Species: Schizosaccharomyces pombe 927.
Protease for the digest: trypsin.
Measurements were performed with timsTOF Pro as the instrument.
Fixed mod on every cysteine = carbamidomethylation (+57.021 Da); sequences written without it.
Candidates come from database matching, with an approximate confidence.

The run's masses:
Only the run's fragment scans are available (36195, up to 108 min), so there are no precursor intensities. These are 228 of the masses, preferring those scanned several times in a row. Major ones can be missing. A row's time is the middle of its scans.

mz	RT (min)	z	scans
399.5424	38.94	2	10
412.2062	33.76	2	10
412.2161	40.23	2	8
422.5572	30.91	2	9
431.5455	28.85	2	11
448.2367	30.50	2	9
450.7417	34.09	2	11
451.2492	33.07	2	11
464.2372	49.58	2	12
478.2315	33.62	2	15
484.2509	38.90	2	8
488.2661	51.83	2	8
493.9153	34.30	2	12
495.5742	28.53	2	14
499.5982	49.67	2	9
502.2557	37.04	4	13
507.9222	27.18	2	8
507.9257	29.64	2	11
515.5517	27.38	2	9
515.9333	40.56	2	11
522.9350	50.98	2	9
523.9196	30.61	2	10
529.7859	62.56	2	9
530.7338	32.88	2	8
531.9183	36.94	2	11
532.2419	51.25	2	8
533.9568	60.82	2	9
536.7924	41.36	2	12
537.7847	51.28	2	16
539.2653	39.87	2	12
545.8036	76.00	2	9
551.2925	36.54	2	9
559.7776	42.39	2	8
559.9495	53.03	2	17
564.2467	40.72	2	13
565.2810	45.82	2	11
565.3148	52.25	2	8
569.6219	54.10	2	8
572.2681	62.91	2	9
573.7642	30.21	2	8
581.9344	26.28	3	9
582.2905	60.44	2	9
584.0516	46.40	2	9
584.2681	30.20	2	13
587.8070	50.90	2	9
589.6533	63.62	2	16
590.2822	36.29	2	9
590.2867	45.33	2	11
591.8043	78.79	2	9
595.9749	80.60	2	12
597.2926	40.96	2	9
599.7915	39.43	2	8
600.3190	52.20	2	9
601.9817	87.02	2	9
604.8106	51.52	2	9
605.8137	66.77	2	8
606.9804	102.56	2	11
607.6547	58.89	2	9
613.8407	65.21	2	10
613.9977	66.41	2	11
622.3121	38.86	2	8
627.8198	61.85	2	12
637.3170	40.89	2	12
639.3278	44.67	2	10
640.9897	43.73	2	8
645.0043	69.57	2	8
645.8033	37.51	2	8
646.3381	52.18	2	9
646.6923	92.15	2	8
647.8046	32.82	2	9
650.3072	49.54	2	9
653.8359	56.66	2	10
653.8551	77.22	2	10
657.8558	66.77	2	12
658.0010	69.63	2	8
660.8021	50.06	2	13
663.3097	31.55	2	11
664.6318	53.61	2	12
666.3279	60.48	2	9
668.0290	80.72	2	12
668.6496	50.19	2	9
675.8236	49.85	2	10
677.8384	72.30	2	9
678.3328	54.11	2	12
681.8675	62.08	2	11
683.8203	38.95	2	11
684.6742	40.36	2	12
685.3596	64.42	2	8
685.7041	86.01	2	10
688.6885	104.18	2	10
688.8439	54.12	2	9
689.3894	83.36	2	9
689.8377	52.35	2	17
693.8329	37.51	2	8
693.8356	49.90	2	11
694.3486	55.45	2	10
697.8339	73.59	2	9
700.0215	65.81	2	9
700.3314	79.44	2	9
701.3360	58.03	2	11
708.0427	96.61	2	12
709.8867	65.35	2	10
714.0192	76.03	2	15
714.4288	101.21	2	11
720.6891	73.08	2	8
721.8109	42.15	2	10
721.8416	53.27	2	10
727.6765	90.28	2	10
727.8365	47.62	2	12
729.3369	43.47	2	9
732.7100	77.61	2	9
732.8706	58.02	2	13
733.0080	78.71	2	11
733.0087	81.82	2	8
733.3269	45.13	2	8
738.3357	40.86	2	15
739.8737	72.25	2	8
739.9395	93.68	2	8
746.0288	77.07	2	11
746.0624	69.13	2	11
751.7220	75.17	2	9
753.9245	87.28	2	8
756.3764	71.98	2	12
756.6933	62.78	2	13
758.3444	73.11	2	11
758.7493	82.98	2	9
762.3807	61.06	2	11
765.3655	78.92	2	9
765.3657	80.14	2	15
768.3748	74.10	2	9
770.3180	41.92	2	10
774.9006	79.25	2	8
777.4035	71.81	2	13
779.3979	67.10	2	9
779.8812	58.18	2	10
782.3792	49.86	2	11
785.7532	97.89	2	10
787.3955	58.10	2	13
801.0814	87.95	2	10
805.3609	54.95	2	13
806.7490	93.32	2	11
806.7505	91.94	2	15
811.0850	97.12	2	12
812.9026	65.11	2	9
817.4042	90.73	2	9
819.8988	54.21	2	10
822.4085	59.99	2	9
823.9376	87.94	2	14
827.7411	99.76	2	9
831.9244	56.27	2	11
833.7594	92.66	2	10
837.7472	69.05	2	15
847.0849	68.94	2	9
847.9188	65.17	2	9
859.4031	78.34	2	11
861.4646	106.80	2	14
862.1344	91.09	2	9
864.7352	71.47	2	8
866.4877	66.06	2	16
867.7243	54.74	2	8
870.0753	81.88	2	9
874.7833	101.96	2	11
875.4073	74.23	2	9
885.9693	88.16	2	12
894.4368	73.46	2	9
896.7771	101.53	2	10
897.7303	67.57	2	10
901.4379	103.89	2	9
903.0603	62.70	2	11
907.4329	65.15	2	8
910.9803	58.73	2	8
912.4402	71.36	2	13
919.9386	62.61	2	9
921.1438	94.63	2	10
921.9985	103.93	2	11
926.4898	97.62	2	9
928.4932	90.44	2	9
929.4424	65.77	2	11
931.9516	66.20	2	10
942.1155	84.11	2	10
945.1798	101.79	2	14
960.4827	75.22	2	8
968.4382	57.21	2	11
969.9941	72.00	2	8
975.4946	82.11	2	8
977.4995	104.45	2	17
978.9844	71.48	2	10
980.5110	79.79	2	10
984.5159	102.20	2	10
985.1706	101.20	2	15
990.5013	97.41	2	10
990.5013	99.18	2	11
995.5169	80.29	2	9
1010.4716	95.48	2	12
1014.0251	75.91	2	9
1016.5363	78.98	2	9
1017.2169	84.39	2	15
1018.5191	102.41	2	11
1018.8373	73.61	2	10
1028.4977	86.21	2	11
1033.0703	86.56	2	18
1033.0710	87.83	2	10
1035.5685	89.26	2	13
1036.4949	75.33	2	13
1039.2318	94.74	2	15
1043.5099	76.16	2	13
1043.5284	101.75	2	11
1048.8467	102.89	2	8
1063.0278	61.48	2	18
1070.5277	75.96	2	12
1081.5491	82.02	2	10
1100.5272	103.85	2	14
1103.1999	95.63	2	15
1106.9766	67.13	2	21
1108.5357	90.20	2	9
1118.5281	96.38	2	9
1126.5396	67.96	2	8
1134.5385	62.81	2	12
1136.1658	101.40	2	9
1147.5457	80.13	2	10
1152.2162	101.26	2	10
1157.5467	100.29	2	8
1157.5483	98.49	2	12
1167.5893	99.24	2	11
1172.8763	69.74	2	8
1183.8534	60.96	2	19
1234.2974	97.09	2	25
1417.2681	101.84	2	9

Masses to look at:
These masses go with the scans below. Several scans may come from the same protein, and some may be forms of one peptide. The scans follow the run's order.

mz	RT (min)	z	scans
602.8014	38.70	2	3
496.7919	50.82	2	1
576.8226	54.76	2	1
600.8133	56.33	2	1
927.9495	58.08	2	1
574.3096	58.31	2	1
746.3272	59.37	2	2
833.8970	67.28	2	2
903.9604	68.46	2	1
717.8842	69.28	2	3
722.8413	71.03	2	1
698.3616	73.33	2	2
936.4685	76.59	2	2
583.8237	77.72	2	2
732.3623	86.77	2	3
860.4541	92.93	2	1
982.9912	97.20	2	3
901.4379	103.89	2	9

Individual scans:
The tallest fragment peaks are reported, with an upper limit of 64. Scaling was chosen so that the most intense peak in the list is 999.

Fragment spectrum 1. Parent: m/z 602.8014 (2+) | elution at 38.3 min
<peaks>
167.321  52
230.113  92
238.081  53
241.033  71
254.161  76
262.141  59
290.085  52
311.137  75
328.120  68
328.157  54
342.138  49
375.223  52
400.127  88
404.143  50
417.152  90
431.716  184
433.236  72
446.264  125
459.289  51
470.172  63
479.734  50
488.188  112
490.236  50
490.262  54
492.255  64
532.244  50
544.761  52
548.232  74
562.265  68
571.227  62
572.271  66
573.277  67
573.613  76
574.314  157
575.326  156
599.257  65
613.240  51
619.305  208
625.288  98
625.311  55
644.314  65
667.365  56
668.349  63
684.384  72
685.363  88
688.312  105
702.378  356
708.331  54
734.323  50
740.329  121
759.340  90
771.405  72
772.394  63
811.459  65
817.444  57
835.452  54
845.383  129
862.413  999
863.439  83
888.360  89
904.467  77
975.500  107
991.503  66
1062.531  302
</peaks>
Interpretation: AASICQQAIDK
Est. probability: 0.99
Competing matches: n/a
Marked peaks: 230.113: b3, 262.141: y2, 375.223: y3, 431.716: y7++, 446.264: y4, 479.734: y8-NH3++, 574.314: y5, 685.363: y6-NH3, 702.378: y6, 759.340: b7, 845.383: y7-NH3, 862.413: y7, 975.500: y8, 1062.531: y9

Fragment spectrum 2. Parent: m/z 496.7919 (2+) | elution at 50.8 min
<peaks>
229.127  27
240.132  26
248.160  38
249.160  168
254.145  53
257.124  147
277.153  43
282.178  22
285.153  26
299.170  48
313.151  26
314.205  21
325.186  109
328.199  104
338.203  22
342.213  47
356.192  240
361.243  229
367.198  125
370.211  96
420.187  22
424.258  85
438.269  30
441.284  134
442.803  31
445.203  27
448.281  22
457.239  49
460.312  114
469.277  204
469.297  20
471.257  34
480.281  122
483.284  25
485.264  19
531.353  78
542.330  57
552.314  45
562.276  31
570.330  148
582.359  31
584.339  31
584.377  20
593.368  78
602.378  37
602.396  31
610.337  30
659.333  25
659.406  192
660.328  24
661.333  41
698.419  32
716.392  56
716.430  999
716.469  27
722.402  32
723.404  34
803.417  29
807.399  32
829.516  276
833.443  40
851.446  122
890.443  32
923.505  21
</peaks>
Interpretation: YLGGAAVITK
Est. probability: 0.99
Competing matches: n/a
Marked peaks: 248.160: y2, 249.160: a2, 257.124: int(GGAA), 277.153: b2, 299.170: int(LGGA), 314.205: int(VIT), 361.243: y3, 460.312: y4, 531.353: y5, 584.377: y6-H2O, 602.396: y6, 659.406: y7, 698.419: y8-H2O, 716.430: y8, 829.516: y9
Another precursor seems to contribute: AAEELLYGK, charge 2, m/z 497.26; its peaks: 367.198: y3, 480.281: y4, 593.368: y5, 722.402: y6, 851.446: y7

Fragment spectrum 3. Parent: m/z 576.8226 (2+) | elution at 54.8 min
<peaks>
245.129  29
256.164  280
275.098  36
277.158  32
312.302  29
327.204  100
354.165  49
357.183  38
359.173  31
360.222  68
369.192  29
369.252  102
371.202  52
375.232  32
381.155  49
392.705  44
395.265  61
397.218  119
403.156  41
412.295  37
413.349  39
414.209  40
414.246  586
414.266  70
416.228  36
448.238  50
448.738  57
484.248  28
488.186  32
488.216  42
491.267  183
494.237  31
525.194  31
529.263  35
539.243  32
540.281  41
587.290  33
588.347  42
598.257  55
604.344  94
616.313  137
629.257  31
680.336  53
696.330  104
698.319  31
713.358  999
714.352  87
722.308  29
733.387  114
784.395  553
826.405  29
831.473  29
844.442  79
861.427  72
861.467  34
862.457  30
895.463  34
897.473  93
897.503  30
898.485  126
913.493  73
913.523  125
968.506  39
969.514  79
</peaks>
Interpretation: ALALAPSDPAAR
Est. probability: 0.99
Competing matches: n/a
Marked peaks: 256.164: b3, 357.183: y7++, 369.252: b4, 392.705: y8++, 397.218: y4-NH3, 414.246: y4, 529.263: y5, 539.243: int(PSDPAA), 616.313: y6, 696.330: y7-NH3, 713.358: y7, 784.395: y8, 897.473: y9, 968.506: y10

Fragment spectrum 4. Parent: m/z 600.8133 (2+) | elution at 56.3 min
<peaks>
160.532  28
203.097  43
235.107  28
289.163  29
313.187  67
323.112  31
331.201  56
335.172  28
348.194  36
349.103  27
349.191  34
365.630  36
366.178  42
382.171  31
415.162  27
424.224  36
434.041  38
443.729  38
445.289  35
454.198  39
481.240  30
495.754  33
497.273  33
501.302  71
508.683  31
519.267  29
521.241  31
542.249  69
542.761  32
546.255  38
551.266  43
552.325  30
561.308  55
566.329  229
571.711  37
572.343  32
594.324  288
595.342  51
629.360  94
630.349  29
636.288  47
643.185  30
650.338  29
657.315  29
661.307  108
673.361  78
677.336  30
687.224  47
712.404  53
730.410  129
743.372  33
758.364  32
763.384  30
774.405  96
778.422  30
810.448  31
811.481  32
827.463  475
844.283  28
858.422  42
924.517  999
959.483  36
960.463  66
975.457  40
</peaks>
Interpretation: FEPPTGAGLPSK
Est. probability: 0.99
Competing matches: n/a
Marked peaks: 313.187: y3-H2O, 331.201: y3, 481.240: int(PPTGAG), 497.273: int(PTGAGL), 501.302: y5, 572.343: y6, 629.360: y7, 712.404: y8-H2O, 730.410: y8, 810.448: y9-NH3, 827.463: y9, 924.517: y10

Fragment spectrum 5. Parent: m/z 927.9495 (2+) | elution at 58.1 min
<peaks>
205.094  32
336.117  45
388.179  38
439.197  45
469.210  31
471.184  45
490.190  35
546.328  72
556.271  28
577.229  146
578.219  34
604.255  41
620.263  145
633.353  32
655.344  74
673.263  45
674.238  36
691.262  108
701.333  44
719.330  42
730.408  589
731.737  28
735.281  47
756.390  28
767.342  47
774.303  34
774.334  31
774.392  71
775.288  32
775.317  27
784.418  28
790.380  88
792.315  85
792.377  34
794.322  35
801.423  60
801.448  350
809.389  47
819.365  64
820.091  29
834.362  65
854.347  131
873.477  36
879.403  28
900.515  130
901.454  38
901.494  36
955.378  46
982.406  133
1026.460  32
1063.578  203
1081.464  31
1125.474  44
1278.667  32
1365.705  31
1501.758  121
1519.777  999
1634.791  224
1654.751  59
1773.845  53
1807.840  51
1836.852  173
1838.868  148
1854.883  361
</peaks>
Interpretation: GYDPGSNTYVAPSSVNVK
Est. probability: 0.99
Competing matches: n/a
Marked peaks: 336.117: b3, 388.179: int(SSVN), 490.190: b5, 546.328: y5, 577.229: b6, 620.263: int(PGSNTY), 633.353: y6, 673.263: b7-H2O, 674.238: b7-NH3, 691.262: b7, 730.408: y7, 774.303: b8-H2O, 775.288: b8-NH3, 784.418: y8-NH3, 792.315: b8, 801.448: y8, 809.389: y16-NH3++, 900.515: y9, 955.378: b9, 1063.578: y10, 1125.474: b11, 1278.667: y12, 1365.705: y13, 1501.758: y15-H2O, 1519.777: y15, 1634.791: y16, 1854.883: prec

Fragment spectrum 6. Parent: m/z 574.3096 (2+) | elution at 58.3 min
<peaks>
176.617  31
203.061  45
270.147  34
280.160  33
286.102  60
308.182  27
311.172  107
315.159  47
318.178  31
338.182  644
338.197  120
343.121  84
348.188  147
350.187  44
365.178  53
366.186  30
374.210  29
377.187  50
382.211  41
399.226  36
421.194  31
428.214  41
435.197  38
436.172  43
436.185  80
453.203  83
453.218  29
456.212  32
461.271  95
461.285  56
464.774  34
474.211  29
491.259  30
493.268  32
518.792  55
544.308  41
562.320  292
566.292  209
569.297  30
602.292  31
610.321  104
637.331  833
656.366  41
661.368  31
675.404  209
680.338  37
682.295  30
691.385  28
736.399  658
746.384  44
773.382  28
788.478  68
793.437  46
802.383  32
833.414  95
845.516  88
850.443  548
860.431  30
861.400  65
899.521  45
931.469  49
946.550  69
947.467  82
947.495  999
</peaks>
Interpretation: TVPNVAIDYR
Est. probability: 0.99
Competing matches: n/a
Marked peaks: 311.172: int(VPN), 338.182: y2, 382.211: int(PNVA), 399.226: int(VAID), 435.197: y3-H2O, 436.185: y3-NH3, 566.292: y4, 610.321: int(PNVAID), 637.331: y5, 736.399: y6, 833.414: y7-NH3, 850.443: y7, 947.495: y8
Another precursor seems to contribute: SDTGLLTISGGK, charge 2, m/z 574.81; its peaks: 348.188: y4, 461.271: y5, 562.320: y6, 675.404: y7, 946.550: y10

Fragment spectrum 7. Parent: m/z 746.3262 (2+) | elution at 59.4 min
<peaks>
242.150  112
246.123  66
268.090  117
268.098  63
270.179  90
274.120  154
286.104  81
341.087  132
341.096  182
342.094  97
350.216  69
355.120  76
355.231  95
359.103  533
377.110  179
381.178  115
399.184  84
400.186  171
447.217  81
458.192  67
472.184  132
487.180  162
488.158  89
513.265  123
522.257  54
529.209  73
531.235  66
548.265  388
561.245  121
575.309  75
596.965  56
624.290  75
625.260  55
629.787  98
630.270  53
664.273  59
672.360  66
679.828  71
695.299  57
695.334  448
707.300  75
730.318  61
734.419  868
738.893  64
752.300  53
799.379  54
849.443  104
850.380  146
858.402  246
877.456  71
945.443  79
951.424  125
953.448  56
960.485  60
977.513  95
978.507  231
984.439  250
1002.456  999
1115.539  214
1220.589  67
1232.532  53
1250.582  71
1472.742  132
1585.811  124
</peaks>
Interpretation: ESCIGSYFTNEGK
Est. probability: 0.99
Competing matches: n/a
Marked peaks: 274.120: int(CI), 359.103: b3-H2O, 377.110: b3, 447.217: y4, 472.184: b4-H2O, 529.209: b5-H2O, 531.235: y5-NH3, 548.265: y5, 695.334: y6, 858.402: y7, 945.443: y8, 984.439: y9-H2O, 1002.456: y9, 1115.539: y10

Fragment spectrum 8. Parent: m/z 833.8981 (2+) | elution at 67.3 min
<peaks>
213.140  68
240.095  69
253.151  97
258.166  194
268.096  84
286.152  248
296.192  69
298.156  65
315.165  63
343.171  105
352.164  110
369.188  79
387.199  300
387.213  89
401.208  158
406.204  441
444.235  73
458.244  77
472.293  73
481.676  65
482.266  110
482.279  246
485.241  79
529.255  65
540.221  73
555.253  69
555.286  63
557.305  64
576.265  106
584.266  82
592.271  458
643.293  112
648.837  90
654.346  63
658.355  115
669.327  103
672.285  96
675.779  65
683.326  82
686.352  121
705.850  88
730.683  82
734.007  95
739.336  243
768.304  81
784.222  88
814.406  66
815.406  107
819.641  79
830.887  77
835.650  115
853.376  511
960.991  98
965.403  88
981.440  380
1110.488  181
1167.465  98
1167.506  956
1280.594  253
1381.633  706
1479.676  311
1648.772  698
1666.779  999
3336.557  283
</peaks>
Interpretation: WVTLGEQNFGEGSSR
Est. probability: 0.99
Competing matches: n/a
Marked peaks: 286.152: b2, 369.188: b3-H2O, 387.199: b3, 406.204: y4, 482.279: b4-H2O, 557.305: b5, 584.266: y11++, 592.271: y6, 658.355: a6, 686.352: b6, 739.336: y7, 814.406: b7, 853.376: y8, 981.440: y9, 1110.488: y10, 1167.506: y11, 1280.594: y12, 1381.633: y13, 1666.779: prec

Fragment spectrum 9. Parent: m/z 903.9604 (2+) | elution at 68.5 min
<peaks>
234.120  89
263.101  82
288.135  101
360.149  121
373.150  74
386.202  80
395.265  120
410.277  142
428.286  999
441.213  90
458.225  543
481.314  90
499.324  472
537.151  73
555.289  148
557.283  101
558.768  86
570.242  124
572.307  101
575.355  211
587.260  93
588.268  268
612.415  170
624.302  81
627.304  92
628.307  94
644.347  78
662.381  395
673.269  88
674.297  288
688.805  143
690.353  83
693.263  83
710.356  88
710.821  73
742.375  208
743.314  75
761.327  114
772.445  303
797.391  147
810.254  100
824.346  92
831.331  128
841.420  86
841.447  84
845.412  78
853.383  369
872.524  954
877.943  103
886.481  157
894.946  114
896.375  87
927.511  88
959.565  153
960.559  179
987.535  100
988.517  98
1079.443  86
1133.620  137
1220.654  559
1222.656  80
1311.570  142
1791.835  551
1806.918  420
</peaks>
Interpretation: TIENESSSSPLSLSSIR
Est. probability: 0.99
Competing matches: n/a
Marked peaks: 458.225: b4, 570.242: b5-NH3, 575.355: y5, 587.260: b5, 662.381: y6, 674.297: b6, 743.314: b7-H2O, 761.327: b7, 831.331: b8-NH3, 872.524: y8, 894.946: prec-H2O++, 959.565: y9, 1133.620: y11, 1220.654: y12, 1806.918: prec

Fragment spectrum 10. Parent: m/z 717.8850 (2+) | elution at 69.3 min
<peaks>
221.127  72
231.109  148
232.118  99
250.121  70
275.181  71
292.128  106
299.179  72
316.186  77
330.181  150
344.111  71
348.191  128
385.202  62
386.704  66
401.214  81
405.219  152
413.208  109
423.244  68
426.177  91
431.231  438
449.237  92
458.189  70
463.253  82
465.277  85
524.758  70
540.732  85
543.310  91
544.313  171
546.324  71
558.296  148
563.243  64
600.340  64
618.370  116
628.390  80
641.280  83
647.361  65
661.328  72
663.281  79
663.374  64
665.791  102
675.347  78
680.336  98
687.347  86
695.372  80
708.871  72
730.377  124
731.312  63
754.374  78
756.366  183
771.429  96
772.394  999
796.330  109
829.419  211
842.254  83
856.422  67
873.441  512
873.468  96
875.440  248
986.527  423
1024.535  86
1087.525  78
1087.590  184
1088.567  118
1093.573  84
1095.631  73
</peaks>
Interpretation: SLFTITPGSEQVR
Est. probability: 0.90
Competing matches: n/a
Marked peaks: 316.186: int(TIT), 330.181: b3-H2O, 348.191: b3, 386.704: y7++, 431.231: b4-H2O, 449.237: b4, 463.253: int(FTIT), 544.313: b5-H2O, 663.374: b6, 675.347: y6, 708.871: prec-H2O++, 754.374: y7-H2O, 772.394: y7, 856.422: y8-NH3, 873.441: y8, 986.527: y9, 1087.590: y10

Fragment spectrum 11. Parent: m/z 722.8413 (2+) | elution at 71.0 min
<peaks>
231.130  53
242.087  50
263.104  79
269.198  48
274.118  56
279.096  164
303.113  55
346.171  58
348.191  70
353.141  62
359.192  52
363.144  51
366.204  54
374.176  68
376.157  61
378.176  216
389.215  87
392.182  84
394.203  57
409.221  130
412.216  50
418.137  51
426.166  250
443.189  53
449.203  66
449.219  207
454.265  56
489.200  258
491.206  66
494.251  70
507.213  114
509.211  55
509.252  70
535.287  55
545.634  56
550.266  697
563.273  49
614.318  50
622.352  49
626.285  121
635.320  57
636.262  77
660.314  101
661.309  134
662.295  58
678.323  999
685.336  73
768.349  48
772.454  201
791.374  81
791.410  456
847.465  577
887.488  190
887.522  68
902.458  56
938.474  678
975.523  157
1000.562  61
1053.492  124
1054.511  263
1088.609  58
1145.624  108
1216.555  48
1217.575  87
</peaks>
Interpretation: EVYDFLQTACAK
Est. probability: 0.99
Competing matches: n/a
Marked peaks: 263.104: int(DF), 279.096: int(YD), 303.113: int(ACA), 374.176: b3-H2O, 378.176: y3, 392.182: b3, 426.166: int(YDF), 449.219: y4, 489.200: b4-H2O, 507.213: b4, 550.266: y5, 636.262: b5-H2O, 660.314: y6-H2O, 661.309: y6-NH3, 678.323: y6, 791.410: y7, 938.474: y8, 1053.492: y9, 1216.555: y10

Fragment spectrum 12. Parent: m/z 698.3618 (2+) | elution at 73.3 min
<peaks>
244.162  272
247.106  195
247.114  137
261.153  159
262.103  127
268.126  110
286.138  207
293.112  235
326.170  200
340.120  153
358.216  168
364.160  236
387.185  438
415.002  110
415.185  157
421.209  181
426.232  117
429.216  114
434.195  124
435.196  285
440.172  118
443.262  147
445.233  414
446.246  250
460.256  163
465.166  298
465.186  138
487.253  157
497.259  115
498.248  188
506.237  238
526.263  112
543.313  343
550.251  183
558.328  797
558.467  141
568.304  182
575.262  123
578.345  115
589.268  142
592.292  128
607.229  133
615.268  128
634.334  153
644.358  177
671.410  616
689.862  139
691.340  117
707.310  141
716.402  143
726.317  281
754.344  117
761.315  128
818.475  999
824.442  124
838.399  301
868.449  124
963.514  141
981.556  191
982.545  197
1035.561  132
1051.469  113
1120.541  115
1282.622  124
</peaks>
Interpretation: IGDEYFLISNPK
Est. probability: 0.99
Competing matches: n/a
Marked peaks: 244.162: y2, 268.126: b3-H2O, 286.138: b3, 387.185: a4, 415.185: b4, 445.233: y4, 558.328: y5, 671.410: y6, 689.862: prec-NH3++, 707.310: b6-H2O, 818.475: y7, 838.399: b7, 963.514: y8-H2O, 981.556: y8, 1282.622: y11

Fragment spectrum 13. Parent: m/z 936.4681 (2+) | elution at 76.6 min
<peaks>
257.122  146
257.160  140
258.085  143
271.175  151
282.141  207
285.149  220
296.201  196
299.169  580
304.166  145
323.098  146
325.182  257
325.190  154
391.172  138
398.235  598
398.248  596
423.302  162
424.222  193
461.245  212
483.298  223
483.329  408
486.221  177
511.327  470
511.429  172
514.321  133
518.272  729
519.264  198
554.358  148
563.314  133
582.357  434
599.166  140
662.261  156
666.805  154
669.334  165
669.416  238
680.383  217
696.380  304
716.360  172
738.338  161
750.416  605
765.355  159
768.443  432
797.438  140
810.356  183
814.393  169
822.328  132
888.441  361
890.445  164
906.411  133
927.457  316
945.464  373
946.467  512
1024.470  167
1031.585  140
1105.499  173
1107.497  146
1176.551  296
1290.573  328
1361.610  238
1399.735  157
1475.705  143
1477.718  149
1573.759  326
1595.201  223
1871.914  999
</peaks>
Interpretation: AGGIVLANACGPCIGQWK
Est. probability: 0.99
Competing matches: n/a
Marked peaks: 257.122: int(ANA), 271.175: a4, 299.169: b4, 398.235: b5, 461.245: y3, 483.329: a6, 511.327: b6, 518.272: y4, 582.357: b7, 750.416: b9-NH3, 888.441: y7, 927.457: b10, 945.464: y8, 1105.499: y9, 1176.551: y10, 1290.573: y11, 1361.610: y12, 1573.759: y14, 1871.914: prec

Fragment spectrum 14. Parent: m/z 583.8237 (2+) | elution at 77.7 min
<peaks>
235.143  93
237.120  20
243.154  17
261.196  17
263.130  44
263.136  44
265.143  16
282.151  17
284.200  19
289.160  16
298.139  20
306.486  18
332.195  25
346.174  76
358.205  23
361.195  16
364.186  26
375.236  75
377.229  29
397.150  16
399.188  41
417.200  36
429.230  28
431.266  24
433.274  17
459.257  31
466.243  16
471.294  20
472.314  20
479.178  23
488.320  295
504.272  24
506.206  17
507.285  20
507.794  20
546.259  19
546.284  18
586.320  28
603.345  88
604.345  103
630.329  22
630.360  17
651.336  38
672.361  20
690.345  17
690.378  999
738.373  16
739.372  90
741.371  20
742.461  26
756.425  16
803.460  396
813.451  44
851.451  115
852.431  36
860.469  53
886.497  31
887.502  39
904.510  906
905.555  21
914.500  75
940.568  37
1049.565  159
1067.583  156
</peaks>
Interpretation: VYTISDILSR
Est. probability: 0.99
Competing matches: n/a
Marked peaks: 235.143: a2, 263.136: b2, 346.174: b3-H2O, 358.205: y3-NH3, 364.186: b3, 375.236: y3, 417.200: int(TISD), 459.257: b4-H2O, 471.294: y4-NH3, 488.320: y4, 586.320: y5-NH3, 603.345: y5, 672.361: y6-H2O, 690.378: y6, 803.460: y7, 886.497: y8-H2O, 904.510: y8, 1049.565: y9-H2O, 1067.583: y9

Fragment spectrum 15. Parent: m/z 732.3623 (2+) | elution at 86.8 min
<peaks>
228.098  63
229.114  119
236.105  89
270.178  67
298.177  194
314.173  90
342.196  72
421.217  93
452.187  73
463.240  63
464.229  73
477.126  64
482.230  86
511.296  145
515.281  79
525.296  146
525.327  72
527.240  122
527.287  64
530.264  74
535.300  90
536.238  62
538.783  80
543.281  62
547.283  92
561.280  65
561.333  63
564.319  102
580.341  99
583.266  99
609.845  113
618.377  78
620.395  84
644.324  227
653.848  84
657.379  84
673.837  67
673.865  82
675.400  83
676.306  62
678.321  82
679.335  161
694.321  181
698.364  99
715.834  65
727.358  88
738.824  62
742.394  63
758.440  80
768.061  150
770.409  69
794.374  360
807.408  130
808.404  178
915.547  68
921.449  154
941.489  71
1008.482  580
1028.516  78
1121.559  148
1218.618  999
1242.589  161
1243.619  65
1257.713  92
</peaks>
Interpretation: GTSPLSNLETWMK
Est. probability: 0.99
Competing matches: n/a
Marked peaks: 228.098: b3-H2O, 298.177: int(SPL), 464.229: y3, 515.281: a6, 530.264: int(LETW), 543.281: b6, 561.280: y9++, 644.324: y11-H2O++, 676.306: y5-H2O, 694.321: y5, 770.409: b8, 807.408: y6, 921.449: y7, 1008.482: y8, 1121.559: y9, 1218.618: y10

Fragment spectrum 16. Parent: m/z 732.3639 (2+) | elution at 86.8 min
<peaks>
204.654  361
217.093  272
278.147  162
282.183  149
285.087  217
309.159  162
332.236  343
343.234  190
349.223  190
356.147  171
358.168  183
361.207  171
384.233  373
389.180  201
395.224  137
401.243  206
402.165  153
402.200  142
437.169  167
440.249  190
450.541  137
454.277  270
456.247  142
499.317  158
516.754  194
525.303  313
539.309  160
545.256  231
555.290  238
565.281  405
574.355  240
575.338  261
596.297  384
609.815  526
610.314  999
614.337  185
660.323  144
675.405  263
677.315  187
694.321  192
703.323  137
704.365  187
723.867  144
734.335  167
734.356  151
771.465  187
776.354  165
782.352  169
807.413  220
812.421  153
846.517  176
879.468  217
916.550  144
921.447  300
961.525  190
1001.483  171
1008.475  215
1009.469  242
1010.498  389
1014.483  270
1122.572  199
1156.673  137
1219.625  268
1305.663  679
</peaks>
Same precursor as scan 15 and at about the same time. Shared peaks include scan 15's y5, y6, y7 and y8.
Interpretation: GTSPLSNLETWMK
Est. probability: 0.99
Competing matches: n/a
Marked peaks: 456.247: b5, 565.281: y4, 609.815: y10++, 694.321: y5, 807.413: y6, 921.447: y7, 1008.475: y8, 1305.663: y11

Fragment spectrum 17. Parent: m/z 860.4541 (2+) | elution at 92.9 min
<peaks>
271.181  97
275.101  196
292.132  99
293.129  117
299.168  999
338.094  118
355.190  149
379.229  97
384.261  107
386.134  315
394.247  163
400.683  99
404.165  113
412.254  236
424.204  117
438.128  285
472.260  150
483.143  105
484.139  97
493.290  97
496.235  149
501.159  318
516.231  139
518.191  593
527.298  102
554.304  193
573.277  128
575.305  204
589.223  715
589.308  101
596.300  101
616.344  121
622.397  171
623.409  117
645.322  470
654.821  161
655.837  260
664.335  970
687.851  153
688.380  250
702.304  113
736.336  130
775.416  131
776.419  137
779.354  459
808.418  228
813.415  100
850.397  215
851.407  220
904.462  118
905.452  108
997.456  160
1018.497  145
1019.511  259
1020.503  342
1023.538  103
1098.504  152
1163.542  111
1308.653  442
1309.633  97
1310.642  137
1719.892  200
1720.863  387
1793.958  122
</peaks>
Interpretation: QGLLPLTFADPAAYDK
Est. probability: 0.99
Competing matches: n/a
Marked peaks: 271.181: a3, 299.168: b3, 384.261: a4, 394.247: b4-H2O, 412.254: b4, 496.235: y4, 622.397: b6, 645.322: int(PLTFAD), 654.821: y12++, 664.335: y6, 779.354: y7, 850.397: y8, 851.407: y8 isotope, 997.456: y9, 1098.504: y10, 1308.653: y12, 1719.892: prec

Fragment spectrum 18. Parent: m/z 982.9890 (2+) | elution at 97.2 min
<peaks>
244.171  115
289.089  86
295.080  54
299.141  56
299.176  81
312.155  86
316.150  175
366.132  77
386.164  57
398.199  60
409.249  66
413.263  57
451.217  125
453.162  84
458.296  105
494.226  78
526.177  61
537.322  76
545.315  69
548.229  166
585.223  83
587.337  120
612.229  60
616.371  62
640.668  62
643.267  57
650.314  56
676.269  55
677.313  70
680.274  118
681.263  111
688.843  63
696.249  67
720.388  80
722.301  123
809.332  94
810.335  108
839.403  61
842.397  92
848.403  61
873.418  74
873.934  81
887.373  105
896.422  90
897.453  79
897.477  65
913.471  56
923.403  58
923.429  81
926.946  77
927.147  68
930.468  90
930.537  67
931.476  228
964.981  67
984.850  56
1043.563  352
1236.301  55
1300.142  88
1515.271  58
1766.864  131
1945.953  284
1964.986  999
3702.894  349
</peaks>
Interpretation: ISDYSDQLLDDLETLPK
Est. probability: 0.90
Competing matches: n/a
Marked peaks: 316.150: b3, 458.296: y4, 548.229: b5-H2O, 587.337: y5, 681.263: b6, 809.332: b7, 873.934: y15-H2O++, 930.468: y8, 1043.563: y9

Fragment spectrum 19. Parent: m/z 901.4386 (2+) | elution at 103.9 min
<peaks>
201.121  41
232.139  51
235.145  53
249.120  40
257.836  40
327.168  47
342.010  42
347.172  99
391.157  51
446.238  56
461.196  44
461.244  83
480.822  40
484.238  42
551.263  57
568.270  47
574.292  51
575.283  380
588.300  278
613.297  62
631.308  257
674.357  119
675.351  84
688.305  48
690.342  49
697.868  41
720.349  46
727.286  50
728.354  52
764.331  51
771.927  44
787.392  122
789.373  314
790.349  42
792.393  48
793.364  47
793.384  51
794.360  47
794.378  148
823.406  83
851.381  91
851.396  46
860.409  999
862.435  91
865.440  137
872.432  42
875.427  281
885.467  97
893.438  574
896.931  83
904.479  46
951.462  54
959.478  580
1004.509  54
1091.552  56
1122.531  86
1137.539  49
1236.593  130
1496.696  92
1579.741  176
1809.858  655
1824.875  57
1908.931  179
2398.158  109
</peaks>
Interpretation: none found

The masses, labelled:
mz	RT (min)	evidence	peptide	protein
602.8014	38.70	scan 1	AASICQQAIDK	SPAC24C9.06c
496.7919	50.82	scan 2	YLGGAAVITK	SPAC24C9.06c
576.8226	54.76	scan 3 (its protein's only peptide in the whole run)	ALALAPSDPAAR	ppt1 (rests on one peptide)
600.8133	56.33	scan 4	FEPPTGAGLPSK	SPAC24C9.06c
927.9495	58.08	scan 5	GYDPGSNTYVAPSSVNVK	SPAC24C9.06c
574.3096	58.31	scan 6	TVPNVAIDYR	SPAC24C9.06c
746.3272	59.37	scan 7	ESCIGSYFTNEGK	SPAC4G8.09
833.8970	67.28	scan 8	WVTLGEQNFGEGSSR	SPAC24C9.06c
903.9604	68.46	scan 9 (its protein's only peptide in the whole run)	TIENESSSSPLSLSSIR	kha1 (rests on one peptide)
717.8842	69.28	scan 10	SLFTITPGSEQVR	SPAC24C9.06c
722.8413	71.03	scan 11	EVYDFLQTACAK	SPAC24C9.06c
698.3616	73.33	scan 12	IGDEYFLISNPK	SPAC4G8.09
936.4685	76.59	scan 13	AGGIVLANACGPCIGQWK	SPAC24C9.06c
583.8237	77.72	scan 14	VYTISDILSR	SPAC4G8.09
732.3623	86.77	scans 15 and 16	GTSPLSNLETWMK	SPAC4G8.09
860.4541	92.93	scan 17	QGLLPLTFADPAAYDK	SPAC24C9.06c
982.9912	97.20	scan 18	ISDYSDQLLDDLETLPK	SPAC4G8.09
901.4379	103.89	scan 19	no label	-

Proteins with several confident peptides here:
- Scans 1, 2, 4, 5, 6, 8, 10, 11, 13 and 17: 10 peptides of Aconitate hydratase, mitochondrial (SPAC24C9.06c, O13966). These scans cover residues 156-167, 403-413, 419-431, 446-463, 531-560, 648-657, 663-677, 686-695 and 708-723 of its 789 residues.
- Scans 7, 12, 14, 15, 16 and 18: 5 peptides of Putative leucine--tRNA ligase, mitochondrial (SPAC4G8.09, Q09828). These scans cover residues 80-89, 221-237, 374-386, 474-486 and 608-619 of its 874 residues.